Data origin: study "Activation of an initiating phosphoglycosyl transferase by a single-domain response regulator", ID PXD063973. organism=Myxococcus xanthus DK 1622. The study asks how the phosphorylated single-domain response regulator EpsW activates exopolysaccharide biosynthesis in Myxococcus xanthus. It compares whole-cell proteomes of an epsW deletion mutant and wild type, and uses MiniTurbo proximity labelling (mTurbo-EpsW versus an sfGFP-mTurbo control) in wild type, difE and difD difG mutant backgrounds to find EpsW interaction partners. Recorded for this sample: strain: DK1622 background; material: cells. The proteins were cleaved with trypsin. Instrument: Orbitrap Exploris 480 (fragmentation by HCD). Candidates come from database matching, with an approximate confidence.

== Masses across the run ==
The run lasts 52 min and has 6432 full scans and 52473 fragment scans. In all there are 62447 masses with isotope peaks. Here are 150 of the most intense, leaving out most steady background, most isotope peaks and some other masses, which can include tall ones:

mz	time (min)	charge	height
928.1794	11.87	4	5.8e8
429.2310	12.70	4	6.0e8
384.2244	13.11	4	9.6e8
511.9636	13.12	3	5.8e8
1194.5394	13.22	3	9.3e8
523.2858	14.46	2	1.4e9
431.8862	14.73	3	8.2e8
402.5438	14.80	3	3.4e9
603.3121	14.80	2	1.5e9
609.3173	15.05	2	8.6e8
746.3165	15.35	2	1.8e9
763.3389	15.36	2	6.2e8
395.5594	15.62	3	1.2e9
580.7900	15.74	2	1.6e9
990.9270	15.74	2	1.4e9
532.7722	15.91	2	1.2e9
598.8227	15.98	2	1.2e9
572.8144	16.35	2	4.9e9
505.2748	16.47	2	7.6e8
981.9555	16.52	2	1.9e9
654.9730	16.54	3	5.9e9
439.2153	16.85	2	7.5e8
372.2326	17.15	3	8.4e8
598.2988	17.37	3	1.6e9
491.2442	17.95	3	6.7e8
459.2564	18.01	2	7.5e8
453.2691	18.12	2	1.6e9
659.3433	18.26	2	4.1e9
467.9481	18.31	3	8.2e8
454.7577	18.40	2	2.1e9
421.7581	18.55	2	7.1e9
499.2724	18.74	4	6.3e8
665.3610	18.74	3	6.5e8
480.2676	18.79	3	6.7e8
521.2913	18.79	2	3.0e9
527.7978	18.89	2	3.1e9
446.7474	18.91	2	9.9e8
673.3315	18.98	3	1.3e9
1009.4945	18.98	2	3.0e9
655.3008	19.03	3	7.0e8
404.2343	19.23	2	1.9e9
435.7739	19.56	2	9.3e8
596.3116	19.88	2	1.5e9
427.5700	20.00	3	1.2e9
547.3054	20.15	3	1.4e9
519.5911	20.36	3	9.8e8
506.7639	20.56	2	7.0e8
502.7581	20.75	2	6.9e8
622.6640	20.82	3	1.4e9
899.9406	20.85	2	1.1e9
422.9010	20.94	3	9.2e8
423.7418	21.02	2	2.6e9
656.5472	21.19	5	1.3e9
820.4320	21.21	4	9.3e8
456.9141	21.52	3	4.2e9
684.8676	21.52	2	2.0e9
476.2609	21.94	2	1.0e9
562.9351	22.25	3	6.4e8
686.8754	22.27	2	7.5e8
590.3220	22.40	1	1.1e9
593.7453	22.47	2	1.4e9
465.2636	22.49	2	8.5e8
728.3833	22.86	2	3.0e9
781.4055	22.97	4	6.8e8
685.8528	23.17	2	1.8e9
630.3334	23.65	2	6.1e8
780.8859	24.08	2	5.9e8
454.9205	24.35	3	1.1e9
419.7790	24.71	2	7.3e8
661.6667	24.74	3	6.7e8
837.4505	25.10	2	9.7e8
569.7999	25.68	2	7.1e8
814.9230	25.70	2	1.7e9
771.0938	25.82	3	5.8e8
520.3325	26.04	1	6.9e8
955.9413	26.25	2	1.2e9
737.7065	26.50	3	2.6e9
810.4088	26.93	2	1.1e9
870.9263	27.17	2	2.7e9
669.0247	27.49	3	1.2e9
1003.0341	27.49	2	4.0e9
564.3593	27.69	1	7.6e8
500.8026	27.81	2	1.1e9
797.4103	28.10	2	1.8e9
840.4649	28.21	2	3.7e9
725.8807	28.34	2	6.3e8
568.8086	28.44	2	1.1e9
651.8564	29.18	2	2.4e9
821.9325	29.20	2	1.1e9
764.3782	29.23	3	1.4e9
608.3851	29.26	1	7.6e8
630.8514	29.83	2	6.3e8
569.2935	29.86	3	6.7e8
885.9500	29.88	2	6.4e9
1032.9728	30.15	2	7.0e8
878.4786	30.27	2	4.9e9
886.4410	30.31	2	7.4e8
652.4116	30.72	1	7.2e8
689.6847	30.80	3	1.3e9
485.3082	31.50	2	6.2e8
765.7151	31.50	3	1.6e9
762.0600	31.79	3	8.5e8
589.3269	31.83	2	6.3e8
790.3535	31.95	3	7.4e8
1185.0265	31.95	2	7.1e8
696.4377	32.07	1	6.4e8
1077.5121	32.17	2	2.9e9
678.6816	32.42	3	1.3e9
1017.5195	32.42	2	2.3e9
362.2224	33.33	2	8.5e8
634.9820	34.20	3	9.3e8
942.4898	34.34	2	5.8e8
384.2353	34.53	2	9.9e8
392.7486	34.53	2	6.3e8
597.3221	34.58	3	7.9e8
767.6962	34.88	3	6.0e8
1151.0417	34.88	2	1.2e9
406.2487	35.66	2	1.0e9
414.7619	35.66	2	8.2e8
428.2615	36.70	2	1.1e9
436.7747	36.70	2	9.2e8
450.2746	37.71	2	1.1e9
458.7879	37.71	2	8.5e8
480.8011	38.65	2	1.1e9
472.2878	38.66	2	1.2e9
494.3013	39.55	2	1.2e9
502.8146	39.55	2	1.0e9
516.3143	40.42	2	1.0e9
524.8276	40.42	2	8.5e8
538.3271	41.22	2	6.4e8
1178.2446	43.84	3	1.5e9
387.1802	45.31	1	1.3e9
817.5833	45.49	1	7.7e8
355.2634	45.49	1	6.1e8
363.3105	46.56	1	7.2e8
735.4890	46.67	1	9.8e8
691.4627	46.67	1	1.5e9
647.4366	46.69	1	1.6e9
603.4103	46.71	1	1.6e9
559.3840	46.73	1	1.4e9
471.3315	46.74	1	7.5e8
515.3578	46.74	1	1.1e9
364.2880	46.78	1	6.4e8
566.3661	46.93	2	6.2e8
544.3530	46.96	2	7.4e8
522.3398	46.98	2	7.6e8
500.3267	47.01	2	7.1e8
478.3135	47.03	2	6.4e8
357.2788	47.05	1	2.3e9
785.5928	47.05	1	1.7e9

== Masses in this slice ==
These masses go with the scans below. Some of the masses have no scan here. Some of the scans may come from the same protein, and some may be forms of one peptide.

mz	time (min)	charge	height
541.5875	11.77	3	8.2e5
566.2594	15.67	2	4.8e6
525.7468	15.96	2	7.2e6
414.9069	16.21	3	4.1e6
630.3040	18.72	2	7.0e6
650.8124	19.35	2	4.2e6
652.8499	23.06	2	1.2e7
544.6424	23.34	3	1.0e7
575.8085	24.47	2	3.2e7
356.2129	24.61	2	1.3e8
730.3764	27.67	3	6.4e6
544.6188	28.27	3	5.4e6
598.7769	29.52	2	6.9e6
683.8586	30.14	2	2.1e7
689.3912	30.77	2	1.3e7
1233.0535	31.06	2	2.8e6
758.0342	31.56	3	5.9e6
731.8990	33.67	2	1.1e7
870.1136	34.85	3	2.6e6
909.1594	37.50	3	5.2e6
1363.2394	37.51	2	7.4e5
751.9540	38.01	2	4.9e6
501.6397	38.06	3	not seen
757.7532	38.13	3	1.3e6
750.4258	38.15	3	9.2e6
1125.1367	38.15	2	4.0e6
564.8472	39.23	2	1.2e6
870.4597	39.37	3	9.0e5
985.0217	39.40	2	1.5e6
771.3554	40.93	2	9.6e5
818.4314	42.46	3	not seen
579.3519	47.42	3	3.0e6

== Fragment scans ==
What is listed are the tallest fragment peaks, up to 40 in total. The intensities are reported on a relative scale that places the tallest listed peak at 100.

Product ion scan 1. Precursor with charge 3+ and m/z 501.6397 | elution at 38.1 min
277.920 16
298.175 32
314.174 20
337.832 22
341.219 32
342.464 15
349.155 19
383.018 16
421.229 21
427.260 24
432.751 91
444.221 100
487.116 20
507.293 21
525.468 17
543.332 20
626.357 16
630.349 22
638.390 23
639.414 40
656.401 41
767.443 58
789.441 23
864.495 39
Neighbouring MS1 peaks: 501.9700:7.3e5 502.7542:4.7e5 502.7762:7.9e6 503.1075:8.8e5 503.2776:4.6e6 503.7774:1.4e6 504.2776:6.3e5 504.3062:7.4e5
Peptide candidates:
* VLAELLPPLLPDGR (60%)
Interpreted peaks: 314.174 [int. LAE] | 432.751 [y8²⁺] | 444.221 [y4] | 639.414 [b6] | 767.443 [y7] | 864.495 [y8]

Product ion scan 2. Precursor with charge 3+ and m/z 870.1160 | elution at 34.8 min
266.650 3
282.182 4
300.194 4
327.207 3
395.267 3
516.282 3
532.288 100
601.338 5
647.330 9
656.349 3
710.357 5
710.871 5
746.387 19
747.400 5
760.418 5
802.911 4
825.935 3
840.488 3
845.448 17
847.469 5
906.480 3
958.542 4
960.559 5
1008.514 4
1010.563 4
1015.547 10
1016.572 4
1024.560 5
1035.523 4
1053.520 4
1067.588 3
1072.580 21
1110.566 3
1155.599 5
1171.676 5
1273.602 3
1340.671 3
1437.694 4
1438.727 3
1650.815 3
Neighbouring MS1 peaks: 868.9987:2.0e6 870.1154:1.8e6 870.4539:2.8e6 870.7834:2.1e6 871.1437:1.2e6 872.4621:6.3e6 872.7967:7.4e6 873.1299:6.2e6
Peptide candidates:
* VLSIAYNYEGPTEVGGLVVDPPYR (90%)
Interpreted peaks: 266.650 [y4²⁺] | 282.182 [b3-H2O] | 300.194 [b3] | 327.207 [int. VGGL] | 395.267 [b4-H2O] | 532.288 [y4] | 746.387 [y6] | 845.448 [y7] | 906.480 [b8-H2O] | 958.542 [y8] | 1015.547 [y9] | 1035.523 [b9-H2O] | 1053.520 [b9] | 1072.580 [y10] | 1110.566 [b10] | 1437.694 [b13] | 1650.815 [b16]

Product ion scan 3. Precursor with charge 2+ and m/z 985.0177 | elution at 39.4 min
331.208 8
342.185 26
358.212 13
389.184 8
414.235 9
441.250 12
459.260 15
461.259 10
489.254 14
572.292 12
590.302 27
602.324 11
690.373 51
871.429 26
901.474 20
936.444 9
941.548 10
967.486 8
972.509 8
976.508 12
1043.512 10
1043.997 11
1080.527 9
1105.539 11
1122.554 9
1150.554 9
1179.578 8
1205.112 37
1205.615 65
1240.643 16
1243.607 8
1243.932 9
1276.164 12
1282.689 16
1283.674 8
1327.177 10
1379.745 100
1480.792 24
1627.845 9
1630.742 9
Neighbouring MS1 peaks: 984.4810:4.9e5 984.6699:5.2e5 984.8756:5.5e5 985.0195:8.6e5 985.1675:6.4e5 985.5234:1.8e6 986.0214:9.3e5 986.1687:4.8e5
Peptide candidates:
* MPLFTPPDEPALLASIEK (60%)
Interpreted peaks: 342.185 [b3] | 358.212 [int. PLF] | 459.260 [int. PLFT] | 461.259 [a4] | 489.254 [b4] | 572.292 [b5-H2O] | 590.302 [b5] | 690.373 [y13²⁺] | 976.508 [prec-NH3²⁺] | 1282.689 [y12] | 1379.745 [y13] | 1480.792 [y14]

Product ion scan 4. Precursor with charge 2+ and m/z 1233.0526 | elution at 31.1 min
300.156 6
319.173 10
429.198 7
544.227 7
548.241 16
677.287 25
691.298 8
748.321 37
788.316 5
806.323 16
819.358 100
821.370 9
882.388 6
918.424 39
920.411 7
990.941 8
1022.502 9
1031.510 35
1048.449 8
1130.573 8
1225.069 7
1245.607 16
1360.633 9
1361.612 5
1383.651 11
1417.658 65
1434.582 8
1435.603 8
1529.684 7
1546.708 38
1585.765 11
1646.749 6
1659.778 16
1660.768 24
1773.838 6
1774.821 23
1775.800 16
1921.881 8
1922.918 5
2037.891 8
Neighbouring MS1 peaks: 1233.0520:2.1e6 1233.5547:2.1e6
Peptide candidates:
* VAEEDFDLEGDDVLVAAENDSGR (99%)
Interpreted peaks: 300.156 [b3] | 319.173 [y3] | 429.198 [b4] | 544.227 [b5] | 548.241 [y5] | 677.287 [y6] | 691.298 [b6] | 748.321 [y7] | 788.316 [b7-H2O] | 806.323 [b7] | 819.358 [y8] | 918.424 [y9] | 1031.510 [y10] | 1048.449 [b9] | 1130.573 [y11] | 1245.607 [y12] | 1360.633 [y13] | 1417.658 [y14] | 1434.582 [b13] | 1529.684 [b14-H2O] | 1546.708 [y15] | 1646.749 [b15] | 1659.778 [y16] | 1660.768 [y16 iso1] | 1774.821 [y17] | 1921.881 [y18]

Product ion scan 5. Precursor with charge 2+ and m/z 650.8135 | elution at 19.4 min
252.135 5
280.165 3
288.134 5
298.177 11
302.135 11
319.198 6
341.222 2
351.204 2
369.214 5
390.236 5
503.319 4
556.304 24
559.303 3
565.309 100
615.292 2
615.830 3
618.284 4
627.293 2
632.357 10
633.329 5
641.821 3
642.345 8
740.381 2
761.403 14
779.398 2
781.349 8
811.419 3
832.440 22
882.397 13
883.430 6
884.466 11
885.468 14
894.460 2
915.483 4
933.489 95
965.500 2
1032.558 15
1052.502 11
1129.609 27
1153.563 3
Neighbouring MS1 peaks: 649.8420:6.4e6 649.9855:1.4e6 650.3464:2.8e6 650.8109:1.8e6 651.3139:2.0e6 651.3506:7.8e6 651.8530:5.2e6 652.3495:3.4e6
Peptide candidates:
* FTGLTYQEADR (90%)
Interpreted peaks: 288.134 [b3-H2O] | 618.284 [y5] | 781.349 [y6] | 882.397 [y7] | 1052.502 [y9]
Another precursor seems to contribute: ATPVTAEELATAK, charge 2, m/z 651.35; its peaks: 319.198 [y3] | 369.214 [b4] | 390.236 [y4] | 503.319 [y5] | 761.403 [y7] | 832.440 [y8] | 933.489 [y9] | 1032.558 [y10] | 1129.609 [y11]

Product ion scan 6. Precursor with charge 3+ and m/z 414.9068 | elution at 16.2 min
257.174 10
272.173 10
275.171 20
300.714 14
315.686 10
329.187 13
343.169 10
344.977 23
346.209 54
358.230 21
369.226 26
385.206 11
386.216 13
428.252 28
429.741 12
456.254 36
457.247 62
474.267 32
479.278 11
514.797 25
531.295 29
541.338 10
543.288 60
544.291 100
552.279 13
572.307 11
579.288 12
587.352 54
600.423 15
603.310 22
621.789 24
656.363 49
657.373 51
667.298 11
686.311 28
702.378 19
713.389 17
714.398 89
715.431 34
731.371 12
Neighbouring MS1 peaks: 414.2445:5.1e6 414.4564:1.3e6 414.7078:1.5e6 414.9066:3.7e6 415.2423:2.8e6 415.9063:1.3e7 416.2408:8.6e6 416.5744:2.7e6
Peptide candidates:
* AKEVLDIQAGAK (99%)
Interpreted peaks: 275.171 [y3] | 346.209 [y4] | 428.252 [b4] | 474.267 [y5] | 541.338 [b5] | 587.352 [y6] | 656.363 [b6] | 702.378 [y7]

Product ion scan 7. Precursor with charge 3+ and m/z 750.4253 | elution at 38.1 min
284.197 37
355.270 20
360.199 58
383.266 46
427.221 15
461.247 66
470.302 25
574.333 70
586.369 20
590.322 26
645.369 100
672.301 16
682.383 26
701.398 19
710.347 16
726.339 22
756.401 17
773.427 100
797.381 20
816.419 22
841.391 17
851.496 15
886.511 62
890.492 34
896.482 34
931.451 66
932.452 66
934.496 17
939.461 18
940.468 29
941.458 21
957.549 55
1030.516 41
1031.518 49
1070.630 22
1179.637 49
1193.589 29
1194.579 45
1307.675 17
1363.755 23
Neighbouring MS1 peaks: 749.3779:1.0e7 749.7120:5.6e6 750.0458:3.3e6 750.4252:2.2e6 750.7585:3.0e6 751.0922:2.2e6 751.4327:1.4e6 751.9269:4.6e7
Peptide candidates:
* LGIVSPGQVQEALALQALTGQR (99%)
Interpreted peaks: 284.197 [b3] | 355.270 [a4] | 360.199 [y3] | 383.266 [b4] | 461.247 [y4] | 470.302 [b5] | 574.333 [y5] | 645.369 [y6] | 756.401 [y7-NH3] | 773.427 [y7] | 851.496 [b9] | 886.511 [y8] | 890.492 [y17²⁺] | 957.549 [y9] | 1070.630 [y10] | 1179.637 [b12] | 1363.755 [b14]
Another precursor seems to contribute: MNPSELPAVLYVDDDALNLR, charge 3, m/z 749.04; its peaks: 586.369 [y5] | 672.301 [b6] | 701.398 [y6] | 816.419 [y7] | 931.451 [y8] | 939.461 [b9] | 1030.516 [y9] | 1193.589 [y10]

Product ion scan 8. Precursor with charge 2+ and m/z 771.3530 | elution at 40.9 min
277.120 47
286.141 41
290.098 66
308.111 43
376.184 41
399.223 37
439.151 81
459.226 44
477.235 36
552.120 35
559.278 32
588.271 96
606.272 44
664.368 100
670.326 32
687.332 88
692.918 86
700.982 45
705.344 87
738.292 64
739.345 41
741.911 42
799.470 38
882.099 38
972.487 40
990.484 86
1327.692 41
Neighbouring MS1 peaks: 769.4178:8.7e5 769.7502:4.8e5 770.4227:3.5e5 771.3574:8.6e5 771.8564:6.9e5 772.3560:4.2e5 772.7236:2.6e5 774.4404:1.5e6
Peptide candidates:
* VEFETVVEGLMSDS (99%)
Interpreted peaks: 277.120 [int. EF] | 286.141 [int. VEG] | 290.098 [y3-H2O] | 308.111 [y3] | 376.184 [b3] | 399.223 [int. VEGL] | 439.151 [y4] | 477.235 [int. FETV] | 588.271 [b5-H2O] | 606.272 [b5] | 687.332 [b6-H2O] | 705.344 [b6] | 738.292 [y7] | 972.487 [b9-H2O] | 990.484 [b9]

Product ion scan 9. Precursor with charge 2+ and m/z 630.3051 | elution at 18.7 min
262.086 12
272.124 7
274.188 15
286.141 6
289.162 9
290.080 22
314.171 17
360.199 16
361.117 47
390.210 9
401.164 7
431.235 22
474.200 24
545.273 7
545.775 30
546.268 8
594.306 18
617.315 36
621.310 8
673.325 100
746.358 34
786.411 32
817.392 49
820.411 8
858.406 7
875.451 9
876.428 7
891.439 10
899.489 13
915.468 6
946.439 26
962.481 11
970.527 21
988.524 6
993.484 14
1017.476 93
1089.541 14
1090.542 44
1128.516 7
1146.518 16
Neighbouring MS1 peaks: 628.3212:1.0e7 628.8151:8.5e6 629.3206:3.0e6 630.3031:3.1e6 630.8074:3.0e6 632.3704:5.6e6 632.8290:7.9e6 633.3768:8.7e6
Peptide candidates:
* IEAEAEWAAGGR (99%)
Interpreted peaks: 272.124 [int. AEA] | 289.162 [y3] | 314.171 [b3] | 360.199 [y4] | 401.164 [int. EAEA] | 431.235 [y5] | 617.315 [y6] | 746.358 [y7] | 817.392 [y8] | 946.439 [y9] | 1017.476 [y10] | 1128.516 [y11-H2O] | 1146.518 [y11]

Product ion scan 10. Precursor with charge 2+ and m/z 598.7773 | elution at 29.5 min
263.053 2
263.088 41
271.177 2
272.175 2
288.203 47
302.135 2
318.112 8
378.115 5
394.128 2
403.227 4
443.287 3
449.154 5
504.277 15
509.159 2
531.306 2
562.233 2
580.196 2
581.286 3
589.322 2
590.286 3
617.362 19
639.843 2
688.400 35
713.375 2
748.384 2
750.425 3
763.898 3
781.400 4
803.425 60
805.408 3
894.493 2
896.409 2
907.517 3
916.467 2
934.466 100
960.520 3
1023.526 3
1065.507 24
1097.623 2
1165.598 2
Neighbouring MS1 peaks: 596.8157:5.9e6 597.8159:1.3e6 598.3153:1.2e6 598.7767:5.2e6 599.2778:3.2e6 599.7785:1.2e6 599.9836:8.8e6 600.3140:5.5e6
Peptide candidates:
* MMMDALTDLR (99%)
Interpreted peaks: 263.088 [b2] | 271.177 [y2-NH3] | 288.203 [y2] | 318.112 [int. MDA] | 378.115 [int. MMD] | 394.128 [b3] | 403.227 [y3] | 449.154 [int. MMDA] | 504.277 [y4] | 509.159 [b4] | 580.196 [b5] | 617.362 [y5] | 688.400 [y6] | 803.425 [y7] | 934.466 [y8] | 1065.507 [y9]

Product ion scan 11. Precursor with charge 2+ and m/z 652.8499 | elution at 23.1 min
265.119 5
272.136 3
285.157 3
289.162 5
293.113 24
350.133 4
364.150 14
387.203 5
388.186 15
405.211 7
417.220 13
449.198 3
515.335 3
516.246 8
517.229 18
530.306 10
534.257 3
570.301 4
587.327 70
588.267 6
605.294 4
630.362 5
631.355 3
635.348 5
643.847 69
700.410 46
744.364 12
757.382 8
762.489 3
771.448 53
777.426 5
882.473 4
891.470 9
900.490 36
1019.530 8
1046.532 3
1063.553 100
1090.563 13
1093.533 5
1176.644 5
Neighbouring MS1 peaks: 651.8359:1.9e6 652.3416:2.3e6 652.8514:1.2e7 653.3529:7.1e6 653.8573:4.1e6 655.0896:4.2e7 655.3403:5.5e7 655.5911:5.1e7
Peptide candidates:
* QIYEALGLQNR (99%)
Interpreted peaks: 265.119 [int. YE-CO] | 272.136 [y2-NH3] | 289.162 [y2] | 293.113 [int. YE] | 364.150 [int. YEA] | 387.203 [b3-H2O] | 388.186 [b3-NH3] | 405.211 [b3] | 417.220 [y3] | 516.246 [b4-H2O] | 517.229 [b4-NH3] | 530.306 [y4] | 534.257 [b4] | 570.301 [y5-NH3] | 587.327 [y5] | 588.267 [b5-NH3] | 605.294 [b5] | 643.847 [prec-H2O²⁺] | 700.410 [y6] | 757.382 [b7-H2O] | 771.448 [y7] | 882.473 [y8-H2O] | 900.490 [y8] | 1046.532 [y9-NH3] | 1063.553 [y9] | 1176.644 [y10]
Another precursor seems to contribute: NVAQNFDAVVAR, charge 2, m/z 652.34; its peaks: 285.157 [b3] | 630.362 [y6] | 777.426 [y7] | 891.470 [y8] | 1019.530 [y9] | 1090.563 [y10]

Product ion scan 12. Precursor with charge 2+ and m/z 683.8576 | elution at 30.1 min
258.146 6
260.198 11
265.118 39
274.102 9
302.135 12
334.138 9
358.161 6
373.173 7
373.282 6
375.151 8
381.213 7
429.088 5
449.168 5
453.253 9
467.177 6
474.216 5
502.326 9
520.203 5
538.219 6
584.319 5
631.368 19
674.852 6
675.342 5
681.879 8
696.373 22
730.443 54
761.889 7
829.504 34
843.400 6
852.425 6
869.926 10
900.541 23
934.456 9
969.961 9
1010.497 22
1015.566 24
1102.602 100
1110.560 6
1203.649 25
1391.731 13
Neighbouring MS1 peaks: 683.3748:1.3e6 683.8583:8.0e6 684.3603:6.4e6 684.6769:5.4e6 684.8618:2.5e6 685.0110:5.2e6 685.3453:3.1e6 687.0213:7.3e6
Peptide candidates:
* YTSDAVVEEILK (99%)
Interpreted peaks: 260.198 [y2] | 265.118 [b2] | 274.102 [int. SDA] | 334.138 [b3-H2O] | 358.161 [int. VEE] | 373.173 [int. SDAV] | 373.282 [y3] | 375.151 [int. TSDA] | 449.168 [b4-H2O] | 467.177 [b4] | 502.326 [y4] | 520.203 [b5-H2O] | 538.219 [b5] | 631.368 [y5] | 674.852 [prec-H2O²⁺] | 675.342 [prec-NH3²⁺] | 730.443 [y6] | 829.504 [y7] | 900.541 [y8] | 1015.566 [y9] | 1102.602 [y10] | 1203.649 [y11]

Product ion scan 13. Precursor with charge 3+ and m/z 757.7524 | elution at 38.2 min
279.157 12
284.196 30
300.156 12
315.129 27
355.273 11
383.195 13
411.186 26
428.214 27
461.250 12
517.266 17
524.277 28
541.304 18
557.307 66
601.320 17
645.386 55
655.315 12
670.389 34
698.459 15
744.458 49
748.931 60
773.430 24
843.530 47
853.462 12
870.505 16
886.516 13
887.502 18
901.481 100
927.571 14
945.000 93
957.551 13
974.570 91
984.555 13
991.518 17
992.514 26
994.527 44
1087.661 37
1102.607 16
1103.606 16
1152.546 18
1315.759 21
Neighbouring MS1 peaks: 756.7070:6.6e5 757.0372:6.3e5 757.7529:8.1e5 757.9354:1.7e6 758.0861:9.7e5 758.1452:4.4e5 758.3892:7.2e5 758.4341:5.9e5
Peptide candidates:
* LGIVSPGQVQEALALQALTGQR, carrying a sodium ion in place of a proton (+21.982 Da) at an undetermined site (40%)
Interpreted peaks: 279.157 [y5-NH3²⁺] | 284.196 [b3] | 461.250 [y4] | 557.307 [y5-NH3] | 773.430 [y7] | 886.516 [y8] | 901.481 [y17²⁺] | 945.000 [y18²⁺] | 957.551 [y9] | 994.527 [y19²⁺]

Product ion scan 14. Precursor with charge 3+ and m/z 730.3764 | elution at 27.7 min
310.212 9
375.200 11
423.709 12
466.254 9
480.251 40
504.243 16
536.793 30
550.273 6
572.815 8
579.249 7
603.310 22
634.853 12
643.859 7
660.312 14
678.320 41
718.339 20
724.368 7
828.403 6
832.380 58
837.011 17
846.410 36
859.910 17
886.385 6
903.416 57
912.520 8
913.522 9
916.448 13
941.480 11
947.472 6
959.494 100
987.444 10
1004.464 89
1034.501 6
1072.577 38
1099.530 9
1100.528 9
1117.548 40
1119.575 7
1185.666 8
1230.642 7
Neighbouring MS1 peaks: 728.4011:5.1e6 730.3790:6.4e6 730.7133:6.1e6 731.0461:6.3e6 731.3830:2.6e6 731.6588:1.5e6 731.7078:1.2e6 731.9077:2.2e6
Peptide candidates:
* EGPSHAVPAIILTANDVEAER (99%)
Interpreted peaks: 375.200 [y3] | 423.709 [b9²⁺] | 480.251 [b10²⁺] | 504.243 [y4] | 536.793 [b11²⁺] | 550.273 [y10-H2O²⁺] | 579.249 [b6] | 603.310 [y5] | 634.853 [b13-H2O²⁺] | 643.859 [b13²⁺] | 660.312 [b7-H2O] | 678.320 [b7] | 718.339 [y6] | 724.368 [prec-H2O³⁺] | 828.403 [b9-H2O] | 832.380 [y7] | 846.410 [b9] | 886.385 [y8-NH3] | 903.416 [y8] | 941.480 [b10-H2O] | 959.494 [b10] | 987.444 [y9-NH3] | 1004.464 [y9] | 1072.577 [b11] | 1099.530 [y10-H2O] | 1100.528 [y10-NH3] | 1117.548 [y10] | 1185.666 [b12] | 1230.642 [y11]

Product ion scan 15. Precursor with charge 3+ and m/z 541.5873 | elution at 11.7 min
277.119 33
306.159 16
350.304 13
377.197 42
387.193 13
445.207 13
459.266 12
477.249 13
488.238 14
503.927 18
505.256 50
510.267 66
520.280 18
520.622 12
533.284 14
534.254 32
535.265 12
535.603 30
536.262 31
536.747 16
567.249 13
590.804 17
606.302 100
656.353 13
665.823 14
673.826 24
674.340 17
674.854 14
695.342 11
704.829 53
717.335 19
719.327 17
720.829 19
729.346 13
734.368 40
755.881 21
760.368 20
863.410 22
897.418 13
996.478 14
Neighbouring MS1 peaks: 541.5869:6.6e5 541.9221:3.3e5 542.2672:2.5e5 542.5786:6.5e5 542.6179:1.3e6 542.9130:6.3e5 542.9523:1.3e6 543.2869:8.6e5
Peptide candidates:
* FEKEPEEQTQAMR (99%)
Interpreted peaks: 277.119 [b2] | 306.159 [y2] | 377.197 [y3] | 445.207 [b7²⁺] | 488.238 [y4-NH3] | 505.256 [y4] | 534.254 [b4] | 536.747 [y9-NH3²⁺] | 606.302 [y5] | 673.826 [y11²⁺] | 717.335 [y6-NH3] | 729.346 [y12-H2O²⁺] | 734.368 [y6] | 863.410 [y7]

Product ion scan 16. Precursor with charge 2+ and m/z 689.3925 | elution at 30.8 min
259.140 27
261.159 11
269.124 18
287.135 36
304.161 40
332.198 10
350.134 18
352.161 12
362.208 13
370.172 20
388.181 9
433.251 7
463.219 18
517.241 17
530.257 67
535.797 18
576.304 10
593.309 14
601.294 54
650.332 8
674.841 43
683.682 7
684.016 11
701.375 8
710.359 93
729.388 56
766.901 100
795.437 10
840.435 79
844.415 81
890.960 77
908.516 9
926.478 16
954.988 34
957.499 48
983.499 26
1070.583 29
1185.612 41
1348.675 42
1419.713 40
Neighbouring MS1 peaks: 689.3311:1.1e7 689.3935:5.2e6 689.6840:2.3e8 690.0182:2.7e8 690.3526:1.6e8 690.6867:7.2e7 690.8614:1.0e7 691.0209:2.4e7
Peptide candidates:
* VGEALISLGYVTR (60%)
Interpreted peaks: 259.140 [y2-NH3] | 795.437 [y7] | 908.516 [y8]
Another precursor seems to contribute: TGGATFLAYDLIDKAPEER, charge 3, m/z 689.68; its peaks: 287.135 [b4] | 304.161 [y2] | 388.181 [b5] | 530.257 [y4] | 601.294 [y5] | 729.388 [y6] | 844.415 [y7] | 957.499 [y8] | 1070.583 [y9] | 1185.612 [y10] | 1348.675 [y11] | 1419.713 [y12]

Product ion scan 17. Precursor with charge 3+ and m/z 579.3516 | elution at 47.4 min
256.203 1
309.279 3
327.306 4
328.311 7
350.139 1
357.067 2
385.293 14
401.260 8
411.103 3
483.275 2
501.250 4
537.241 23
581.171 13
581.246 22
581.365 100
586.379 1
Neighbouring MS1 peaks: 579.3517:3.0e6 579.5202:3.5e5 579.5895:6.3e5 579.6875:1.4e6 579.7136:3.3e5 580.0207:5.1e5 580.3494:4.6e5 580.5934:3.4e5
Peptide candidates: no confident match

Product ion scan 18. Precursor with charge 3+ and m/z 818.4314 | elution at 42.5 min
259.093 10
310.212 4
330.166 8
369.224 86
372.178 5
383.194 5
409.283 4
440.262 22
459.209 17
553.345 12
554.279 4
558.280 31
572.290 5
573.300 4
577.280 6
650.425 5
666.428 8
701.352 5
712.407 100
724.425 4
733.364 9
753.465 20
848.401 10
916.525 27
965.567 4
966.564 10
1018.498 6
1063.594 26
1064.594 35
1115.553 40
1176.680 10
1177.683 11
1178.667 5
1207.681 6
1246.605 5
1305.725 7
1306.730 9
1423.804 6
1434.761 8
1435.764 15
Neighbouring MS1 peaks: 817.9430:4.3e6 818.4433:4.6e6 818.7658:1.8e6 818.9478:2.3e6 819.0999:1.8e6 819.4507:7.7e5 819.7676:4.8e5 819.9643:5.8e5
Peptide candidates:
* LQPVIVLSDLEMPGLDGVELC(cam)R (90%)
Interpreted peaks: 310.212 [int. PVI] | 330.166 [y5-NH3²⁺] | 383.194 [int. PGLD] | 409.283 [int. PVIV] | 558.280 [y10²⁺] | 577.280 [y4] | 650.425 [b6] | 733.364 [y6] | 848.401 [y7] | 965.567 [b9] | 1018.498 [y9] | 1115.553 [y10] | 1207.681 [b11] | 1246.605 [y11] | 1435.764 [b13]
Another precursor seems to contribute: TVEELFYSLLAPPR, charge 2, m/z 817.94; its peaks: 369.224 [y3] | 440.262 [y4] | 459.209 [b4] | 553.345 [y5] | 572.290 [b5] | 666.428 [y6] | 753.465 [y7] | 916.525 [y8] | 1063.594 [y9] | 1176.680 [y10] | 1305.725 [y11] | 1434.761 [y12]

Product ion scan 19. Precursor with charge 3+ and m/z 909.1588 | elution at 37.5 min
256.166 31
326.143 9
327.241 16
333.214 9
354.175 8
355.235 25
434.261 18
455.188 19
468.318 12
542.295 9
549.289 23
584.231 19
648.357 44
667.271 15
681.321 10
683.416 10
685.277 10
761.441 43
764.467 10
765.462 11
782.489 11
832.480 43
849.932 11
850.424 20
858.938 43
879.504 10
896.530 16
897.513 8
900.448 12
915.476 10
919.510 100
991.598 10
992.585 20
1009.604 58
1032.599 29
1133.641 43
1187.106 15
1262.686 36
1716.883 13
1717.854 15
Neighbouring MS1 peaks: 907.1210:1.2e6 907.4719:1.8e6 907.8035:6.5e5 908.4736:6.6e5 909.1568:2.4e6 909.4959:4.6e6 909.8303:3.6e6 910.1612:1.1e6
Peptide candidates:
* LAAVLNTVNLPNNEETLSAIVDTSVK (99%)
Interpreted peaks: 256.166 [b3] | 327.241 [a4] | 333.214 [y3] | 355.235 [b4] | 434.261 [y4] | 455.188 [int. PNNE] | 468.318 [b5] | 549.289 [y5] | 584.231 [int. PNNEE] | 648.357 [y6] | 683.416 [b7] | 685.277 [int. PNNEET] | 761.441 [y7] | 764.467 [b8-H2O] | 832.480 [y8] | 849.932 [y16-H2O²⁺] | 850.424 [y16-NH3²⁺] | 858.938 [y16²⁺] | 896.530 [b9] | 915.476 [y17²⁺] | 919.510 [y9] | 991.598 [b10-H2O] | 992.585 [b10-NH3] | 1009.604 [b10] | 1032.599 [y10] | 1133.641 [y11] | 1262.686 [y12]

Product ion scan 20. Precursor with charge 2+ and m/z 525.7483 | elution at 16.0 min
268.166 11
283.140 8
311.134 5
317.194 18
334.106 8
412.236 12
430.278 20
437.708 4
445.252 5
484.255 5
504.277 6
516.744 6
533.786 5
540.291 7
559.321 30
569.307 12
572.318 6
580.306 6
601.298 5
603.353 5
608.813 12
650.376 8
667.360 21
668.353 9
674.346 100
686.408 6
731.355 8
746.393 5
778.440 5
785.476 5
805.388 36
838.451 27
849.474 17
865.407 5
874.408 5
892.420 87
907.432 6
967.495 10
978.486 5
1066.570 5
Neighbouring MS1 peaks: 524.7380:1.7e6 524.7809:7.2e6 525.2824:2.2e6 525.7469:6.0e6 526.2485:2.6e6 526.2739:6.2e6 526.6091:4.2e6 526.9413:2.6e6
Peptide candidates:
* SASMDELAAR (99%)
Interpreted peaks: 317.194 [y3] | 334.106 [int. SMD] | 430.278 [y4] | 437.708 [y8-H2O²⁺] | 516.744 [prec-H2O²⁺] | 559.321 [y5] | 674.346 [y6] | 805.388 [y7] | 874.408 [y8-H2O] | 892.420 [y8]

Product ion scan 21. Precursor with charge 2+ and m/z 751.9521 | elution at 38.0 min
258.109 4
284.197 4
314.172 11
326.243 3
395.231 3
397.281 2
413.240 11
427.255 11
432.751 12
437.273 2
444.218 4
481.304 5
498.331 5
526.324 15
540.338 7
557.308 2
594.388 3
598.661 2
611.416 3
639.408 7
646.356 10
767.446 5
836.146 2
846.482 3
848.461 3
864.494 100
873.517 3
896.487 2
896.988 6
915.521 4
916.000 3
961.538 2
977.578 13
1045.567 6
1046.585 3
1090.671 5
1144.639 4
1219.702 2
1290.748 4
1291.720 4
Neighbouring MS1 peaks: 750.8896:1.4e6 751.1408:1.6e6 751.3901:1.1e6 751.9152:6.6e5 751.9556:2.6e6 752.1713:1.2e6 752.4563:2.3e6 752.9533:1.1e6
Peptide candidates:
* VLAELLPPLLPDGR (99%)
Interpreted peaks: 284.197 [b3] | 314.172 [int. LAE] | 395.231 [b4-H2O] | 413.240 [b4] | 427.255 [int. LAEL] | 432.751 [y8²⁺] | 444.218 [y4] | 498.331 [a5] | 526.324 [b5] | 557.308 [y5] | 611.416 [a6] | 639.408 [b6] | 767.446 [y7] | 846.482 [y8-H2O] | 864.494 [y8] | 977.578 [y9] | 1090.671 [y10] | 1219.702 [y11] | 1290.748 [y12]

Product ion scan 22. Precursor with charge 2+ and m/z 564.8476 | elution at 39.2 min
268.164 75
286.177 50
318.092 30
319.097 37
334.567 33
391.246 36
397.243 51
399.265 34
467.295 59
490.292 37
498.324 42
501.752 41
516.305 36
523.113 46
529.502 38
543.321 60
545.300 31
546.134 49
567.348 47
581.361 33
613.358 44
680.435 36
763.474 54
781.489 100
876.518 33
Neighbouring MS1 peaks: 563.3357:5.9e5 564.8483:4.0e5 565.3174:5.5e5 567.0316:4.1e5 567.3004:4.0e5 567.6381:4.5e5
Peptide candidates: no confident match

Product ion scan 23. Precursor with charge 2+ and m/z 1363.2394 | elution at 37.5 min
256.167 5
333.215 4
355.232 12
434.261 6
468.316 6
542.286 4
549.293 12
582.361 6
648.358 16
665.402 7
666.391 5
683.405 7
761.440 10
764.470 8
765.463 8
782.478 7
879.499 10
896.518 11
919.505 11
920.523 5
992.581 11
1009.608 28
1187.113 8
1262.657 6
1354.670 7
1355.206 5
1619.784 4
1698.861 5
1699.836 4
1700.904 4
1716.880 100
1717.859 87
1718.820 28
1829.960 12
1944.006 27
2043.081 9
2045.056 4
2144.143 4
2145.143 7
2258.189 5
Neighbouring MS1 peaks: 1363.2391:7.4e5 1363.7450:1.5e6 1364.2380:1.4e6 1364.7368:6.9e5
The same neutral mass as scan 19, at another charge and at about the same time. Shared peaks include scan 19's b9, b10, y3, y4, y5, y6, y7 and y9.
Peptide candidates:
* LAAVLNTVNLPNNEETLSAIVDTSVK (99%)
Interpreted peaks: 256.167 [b3] | 333.215 [y3] | 355.232 [b4] | 434.261 [y4] | 468.316 [b5] | 549.293 [y5] | 582.361 [b6] | 648.358 [y6] | 665.402 [b7-H2O] | 666.391 [b7-NH3] | 683.405 [b7] | 761.440 [y7] | 764.470 [b8-H2O] | 765.463 [b8-NH3] | 782.478 [b8] | 879.499 [b9-NH3] | 896.518 [b9] | 919.505 [y9] | 992.581 [b10-NH3] | 1009.608 [b10] | 1262.657 [y24-NH3²⁺] | 1619.784 [y15] | 1698.861 [y16-H2O] | 1699.836 [y16-NH3] | 1716.880 [y16] | 1829.960 [y17] | 1944.006 [y18] | 2043.081 [y19] | 2144.143 [y20] | 2145.143 [y20 iso1] | 2258.189 [y21]

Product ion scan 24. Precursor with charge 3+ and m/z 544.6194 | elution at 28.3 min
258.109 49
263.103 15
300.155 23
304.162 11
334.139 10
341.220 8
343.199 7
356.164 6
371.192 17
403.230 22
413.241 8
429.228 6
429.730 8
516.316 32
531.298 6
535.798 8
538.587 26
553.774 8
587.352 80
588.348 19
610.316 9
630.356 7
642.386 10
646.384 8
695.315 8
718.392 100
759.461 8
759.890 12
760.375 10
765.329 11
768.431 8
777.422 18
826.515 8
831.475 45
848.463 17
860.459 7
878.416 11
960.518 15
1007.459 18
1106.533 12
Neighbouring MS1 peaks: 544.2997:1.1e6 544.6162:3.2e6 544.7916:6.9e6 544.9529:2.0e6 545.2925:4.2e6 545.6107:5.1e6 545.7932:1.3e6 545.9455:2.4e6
Peptide candidates:
* LGEILVELGHC(cam)TYK (99%)
Interpreted peaks: 300.155 [b3] | 413.241 [b4] | 531.298 [b10²⁺] | 553.774 [y9²⁺] | 610.316 [y10²⁺] | 759.890 [y13²⁺] | 765.329 [y6] | 878.416 [y7] | 1007.459 [y8] | 1106.533 [y9]
Another precursor seems to contribute: GAELMALVER, charge 2, m/z 544.79; its peaks: 258.109 [b3] | 304.162 [y2] | 371.192 [b4] | 403.230 [y3] | 516.316 [y4] | 587.352 [y5] | 718.392 [y6] | 831.475 [y7] | 960.518 [y8]

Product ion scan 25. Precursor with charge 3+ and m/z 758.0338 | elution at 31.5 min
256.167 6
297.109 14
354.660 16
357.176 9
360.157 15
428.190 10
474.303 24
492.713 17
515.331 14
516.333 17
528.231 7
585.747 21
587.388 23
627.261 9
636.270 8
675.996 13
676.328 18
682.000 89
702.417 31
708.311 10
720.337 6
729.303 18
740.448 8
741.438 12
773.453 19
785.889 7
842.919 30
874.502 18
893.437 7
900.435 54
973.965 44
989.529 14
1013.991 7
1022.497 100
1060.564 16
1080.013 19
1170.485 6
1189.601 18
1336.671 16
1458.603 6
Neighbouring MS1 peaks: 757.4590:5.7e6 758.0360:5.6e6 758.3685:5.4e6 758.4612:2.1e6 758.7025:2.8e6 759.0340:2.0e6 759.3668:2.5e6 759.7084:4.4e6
Peptide candidates:
* IDPFDGGPHFEADTADISLVR (99%)
Interpreted peaks: 360.157 [int. DPF] | 474.303 [y4] | 587.388 [y5] | 682.000 [y19³⁺] | 702.417 [y6] | 720.337 [y20³⁺] | 773.453 [y7] | 785.889 [y14²⁺] | 842.919 [y16²⁺] | 874.502 [y8] | 900.435 [y17²⁺] | 973.965 [y18²⁺] | 989.529 [y9] | 1013.991 [y19-NH3²⁺] | 1022.497 [y19²⁺] | 1060.564 [y10] | 1080.013 [y20²⁺] | 1189.601 [y11] | 1336.671 [y12]

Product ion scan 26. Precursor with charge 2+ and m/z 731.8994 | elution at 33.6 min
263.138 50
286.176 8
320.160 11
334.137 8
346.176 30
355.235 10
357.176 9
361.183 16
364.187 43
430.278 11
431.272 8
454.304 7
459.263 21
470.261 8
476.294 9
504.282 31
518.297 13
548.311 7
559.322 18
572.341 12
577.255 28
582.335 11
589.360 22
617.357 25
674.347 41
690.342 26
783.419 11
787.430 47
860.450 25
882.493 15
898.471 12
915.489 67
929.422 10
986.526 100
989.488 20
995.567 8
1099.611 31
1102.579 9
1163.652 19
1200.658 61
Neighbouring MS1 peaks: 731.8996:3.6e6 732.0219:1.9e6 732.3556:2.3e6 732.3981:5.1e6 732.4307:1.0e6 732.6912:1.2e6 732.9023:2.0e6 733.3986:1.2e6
Peptide candidates:
* YVTLAQLDEALAR (99%)
Interpreted peaks: 263.138 [b2] | 286.176 [int. TLA] | 346.176 [b3-H2O] | 357.176 [int. QLD] | 364.187 [b3] | 430.278 [y4] | 459.263 [b4-H2O] | 548.311 [b5] | 559.322 [y5] | 674.347 [y6] | 787.430 [y7] | 898.471 [y8-NH3] | 915.489 [y8] | 986.526 [y9] | 1099.611 [y10] | 1200.658 [y11]
Another precursor seems to contribute: EVSEIENQYLEGLITDGER, charge 3, m/z 732.02; its peaks: 361.183 [y3] | 577.255 [y5] | 690.342 [y6] | 860.450 [y8] | 929.422 [b8] | 989.488 [y9] | 1102.579 [y10]

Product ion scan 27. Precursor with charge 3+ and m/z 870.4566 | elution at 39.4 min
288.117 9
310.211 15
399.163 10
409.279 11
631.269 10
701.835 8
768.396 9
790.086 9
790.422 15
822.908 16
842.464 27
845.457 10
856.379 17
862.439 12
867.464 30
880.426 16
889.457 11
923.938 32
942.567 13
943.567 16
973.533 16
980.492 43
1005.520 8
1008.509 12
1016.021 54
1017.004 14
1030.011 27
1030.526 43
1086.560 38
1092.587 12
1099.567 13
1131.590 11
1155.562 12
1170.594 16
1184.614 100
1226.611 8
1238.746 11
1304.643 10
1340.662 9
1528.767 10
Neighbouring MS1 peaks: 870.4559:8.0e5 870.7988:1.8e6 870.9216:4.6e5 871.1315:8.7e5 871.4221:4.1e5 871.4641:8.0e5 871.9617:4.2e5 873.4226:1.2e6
Peptide candidates:
* LQPVIVLSDLEMPGLDGVELC(cam)RR (90%)
Interpreted peaks: 310.211 [int. PVI] | 409.279 [int. PVIV] | 701.835 [y12²⁺] | 822.908 [y14²⁺] | 880.426 [y15²⁺] | 889.457 [y7] | 923.938 [y16²⁺] | 980.492 [y17²⁺] | 1030.011 [y18²⁺] | 1086.560 [y19²⁺] | 1099.567 [y9-H2O] | 1184.614 [y21²⁺]

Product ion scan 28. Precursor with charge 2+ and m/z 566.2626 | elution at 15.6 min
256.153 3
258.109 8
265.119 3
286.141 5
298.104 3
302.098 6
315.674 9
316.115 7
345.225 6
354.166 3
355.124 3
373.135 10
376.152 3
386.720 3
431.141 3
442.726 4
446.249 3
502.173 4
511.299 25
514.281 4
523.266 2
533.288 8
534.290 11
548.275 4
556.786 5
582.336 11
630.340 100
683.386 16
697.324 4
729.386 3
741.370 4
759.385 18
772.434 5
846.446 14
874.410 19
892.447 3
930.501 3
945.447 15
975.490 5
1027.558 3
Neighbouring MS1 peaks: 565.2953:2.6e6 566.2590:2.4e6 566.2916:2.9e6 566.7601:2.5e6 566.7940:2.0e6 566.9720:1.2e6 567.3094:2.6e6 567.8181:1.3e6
Peptide candidates:
* ADADEPGMGIR (90%)
Interpreted peaks: 258.109 [b3] | 298.104 [int. ADE-H2O] | 302.098 [int. DAD] | 315.674 [y6²⁺] | 316.115 [int. ADE] | 345.225 [y3] | 355.124 [b4-H2O] | 373.135 [b4] | 431.141 [int. DADE] | 533.288 [y5] | 630.340 [y6] | 741.370 [y7-H2O] | 759.385 [y7] | 874.410 [y8] | 945.447 [y9]

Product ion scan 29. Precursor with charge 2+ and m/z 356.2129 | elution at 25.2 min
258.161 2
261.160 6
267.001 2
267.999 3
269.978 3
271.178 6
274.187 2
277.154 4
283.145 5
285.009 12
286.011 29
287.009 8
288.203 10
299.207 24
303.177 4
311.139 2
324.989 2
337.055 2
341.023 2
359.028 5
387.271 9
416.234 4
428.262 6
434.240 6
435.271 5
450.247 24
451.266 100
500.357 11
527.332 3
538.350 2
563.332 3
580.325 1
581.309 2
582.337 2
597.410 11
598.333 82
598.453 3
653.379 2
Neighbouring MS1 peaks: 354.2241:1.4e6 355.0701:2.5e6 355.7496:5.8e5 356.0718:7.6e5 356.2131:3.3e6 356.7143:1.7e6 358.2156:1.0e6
Peptide candidates: no peptide assigned

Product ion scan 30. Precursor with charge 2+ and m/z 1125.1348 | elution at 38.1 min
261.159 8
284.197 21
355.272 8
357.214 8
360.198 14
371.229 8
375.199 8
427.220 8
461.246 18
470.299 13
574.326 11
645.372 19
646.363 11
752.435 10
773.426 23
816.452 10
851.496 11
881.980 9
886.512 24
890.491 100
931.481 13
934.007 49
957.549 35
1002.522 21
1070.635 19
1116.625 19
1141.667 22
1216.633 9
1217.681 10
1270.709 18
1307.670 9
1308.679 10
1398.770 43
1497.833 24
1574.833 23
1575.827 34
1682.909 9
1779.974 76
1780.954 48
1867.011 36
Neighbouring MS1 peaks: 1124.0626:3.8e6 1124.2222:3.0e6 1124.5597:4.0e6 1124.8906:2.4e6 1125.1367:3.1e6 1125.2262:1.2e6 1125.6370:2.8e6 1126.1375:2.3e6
The same neutral mass as scan 7, in a different charge state and at about the same time. The peaks in common include that scan's y4, y5, y6, y7, y8, y9, y10 and y17²⁺.
Peptide candidates:
* LGIVSPGQVQEALALQALTGQR (99%)
Interpreted peaks: 284.197 [b3] | 357.214 [int. GIVS] | 360.198 [y3] | 461.246 [y4] | 470.299 [b5] | 574.326 [y5] | 645.372 [y6] | 752.435 [b8] | 773.426 [y7] | 851.496 [b9] | 881.980 [y17-NH3²⁺] | 886.512 [y8] | 890.491 [y17²⁺] | 934.007 [y18²⁺] | 957.549 [y9] | 1070.635 [y10] | 1116.625 [prec-NH3²⁺] | 1141.667 [y11] | 1270.709 [y12] | 1398.770 [y13] | 1497.833 [y14] | 1682.909 [y16] | 1779.974 [y17] | 1867.011 [y18]

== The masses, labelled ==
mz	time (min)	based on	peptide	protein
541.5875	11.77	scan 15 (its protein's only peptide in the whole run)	FEKEPEEQTQAMR	DUF2314 domain-containing protein (Q1D742) (rests on one peptide)
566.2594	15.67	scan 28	ADADEPGMGIR	PilZ domain-containing protein (Q1D9C6)
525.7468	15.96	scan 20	SASMDELAAR	Response regulator/adenylate cyclase (Q1CVS0)
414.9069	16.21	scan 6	AKEVLDIQAGAK	Arginine N-succinyltransferase (Q1CYE6)
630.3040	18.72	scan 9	IEAEAEWAAGGR	Response regulator/adenylate cyclase (Q1CVS0)
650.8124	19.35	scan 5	FTGLTYQEADR	Arginine N-succinyltransferase (Q1CYE6)
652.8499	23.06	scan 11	QIYEALGLQNR	Response regulator/adenylate cyclase (Q1CVS0)
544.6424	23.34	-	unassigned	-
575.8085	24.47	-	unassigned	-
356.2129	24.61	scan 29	unassigned	-
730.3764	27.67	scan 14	EGPSHAVPAIILTANDVEAER	Response regulator/adenylate cyclase (Q1CVS0)
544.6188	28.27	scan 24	LGEILVELGHC(cam)TYK	Response regulator/adenylate cyclase (Q1CVS0)
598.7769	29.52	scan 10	MMMDALTDLR	Response regulator/adenylate cyclase (Q1CVS0)
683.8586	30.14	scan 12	YTSDAVVEEILK	Response regulator/adenylate cyclase (Q1CVS0)
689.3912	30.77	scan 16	VGEALISLGYVTR (uncertain)	Response regulator/adenylate cyclase (Q1CVS0), if the peptide is right
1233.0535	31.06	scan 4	VAEEDFDLEGDDVLVAAENDSGR	Arginine N-succinyltransferase (Q1CYE6)
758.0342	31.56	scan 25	IDPFDGGPHFEADTADISLVR	Arginine N-succinyltransferase (Q1CYE6)
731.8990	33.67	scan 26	YVTLAQLDEALAR	Response regulator/adenylate cyclase (Q1CVS0)
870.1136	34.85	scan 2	VLSIAYNYEGPTEVGGLVVDPPYR	Arginine N-succinyltransferase (Q1CYE6)
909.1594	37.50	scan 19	LAAVLNTVNLPNNEETLSAIVDTSVK	Arginine N-succinyltransferase (Q1CYE6)
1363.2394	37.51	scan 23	LAAVLNTVNLPNNEETLSAIVDTSVK	Arginine N-succinyltransferase (Q1CYE6)
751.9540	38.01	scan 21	VLAELLPPLLPDGR	Arginine N-succinyltransferase (Q1CYE6)
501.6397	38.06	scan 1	VLAELLPPLLPDGR (uncertain)	Arginine N-succinyltransferase (Q1CYE6), if the peptide is right
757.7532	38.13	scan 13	LGIVSPGQVQEALALQALTGQR plus a sodium ion in place of a proton (+21.982 Da), site not determined (only a guess)	Response regulator/adenylate cyclase (Q1CVS0), if the peptide is right
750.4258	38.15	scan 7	LGIVSPGQVQEALALQALTGQR	Response regulator/adenylate cyclase (Q1CVS0)
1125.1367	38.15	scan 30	LGIVSPGQVQEALALQALTGQR	Response regulator/adenylate cyclase (Q1CVS0)
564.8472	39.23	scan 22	unassigned	-
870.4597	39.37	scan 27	LQPVIVLSDLEMPGLDGVELC(cam)RR	Response regulator/adenylate cyclase (Q1CVS0)
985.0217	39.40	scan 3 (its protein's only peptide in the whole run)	MPLFTPPDEPALLASIEK (uncertain)	Siderophore biosynthesis aminotransferase (Q1D696), if the peptide is right (rests on one peptide)
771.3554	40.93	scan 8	VEFETVVEGLMSDS	PilZ domain-containing protein (Q1D9C6)
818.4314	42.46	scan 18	LQPVIVLSDLEMPGLDGVELC(cam)R	Response regulator/adenylate cyclase (Q1CVS0)
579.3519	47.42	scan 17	unassigned	-

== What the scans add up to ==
- Scans 2, 4, 5, 6, 19, 21, 23 and 25: 7 peptides of Arginine N-succinyltransferase (MXAN_6454, Q1CYE6). These scans cover residues 18-43, 109-132, 161-174, 185-195, 251-271, 278-300 and 323-334 of its 341 residues. Scan 1 may belong here too.
- Scans 7, 9, 10, 11, 12, 14, 18, 20, 24, 26, 27 and 30: 11 peptides of Response regulator/adenylate cyclase (MXAN_7396, Q1CVS0). These scans cover residues 26-47, 93-105, 113-137, 195-217, 220-240, 255-264, 285-296 and 385-406 of its 497 residues. Scans 13 and 16 may belong here too.
- Scans 8 and 28: 2 peptides of PilZ domain-containing protein (MXAN_2528, Q1D9C6). These scans cover residues 81-91 and 101-114 of its 132 residues.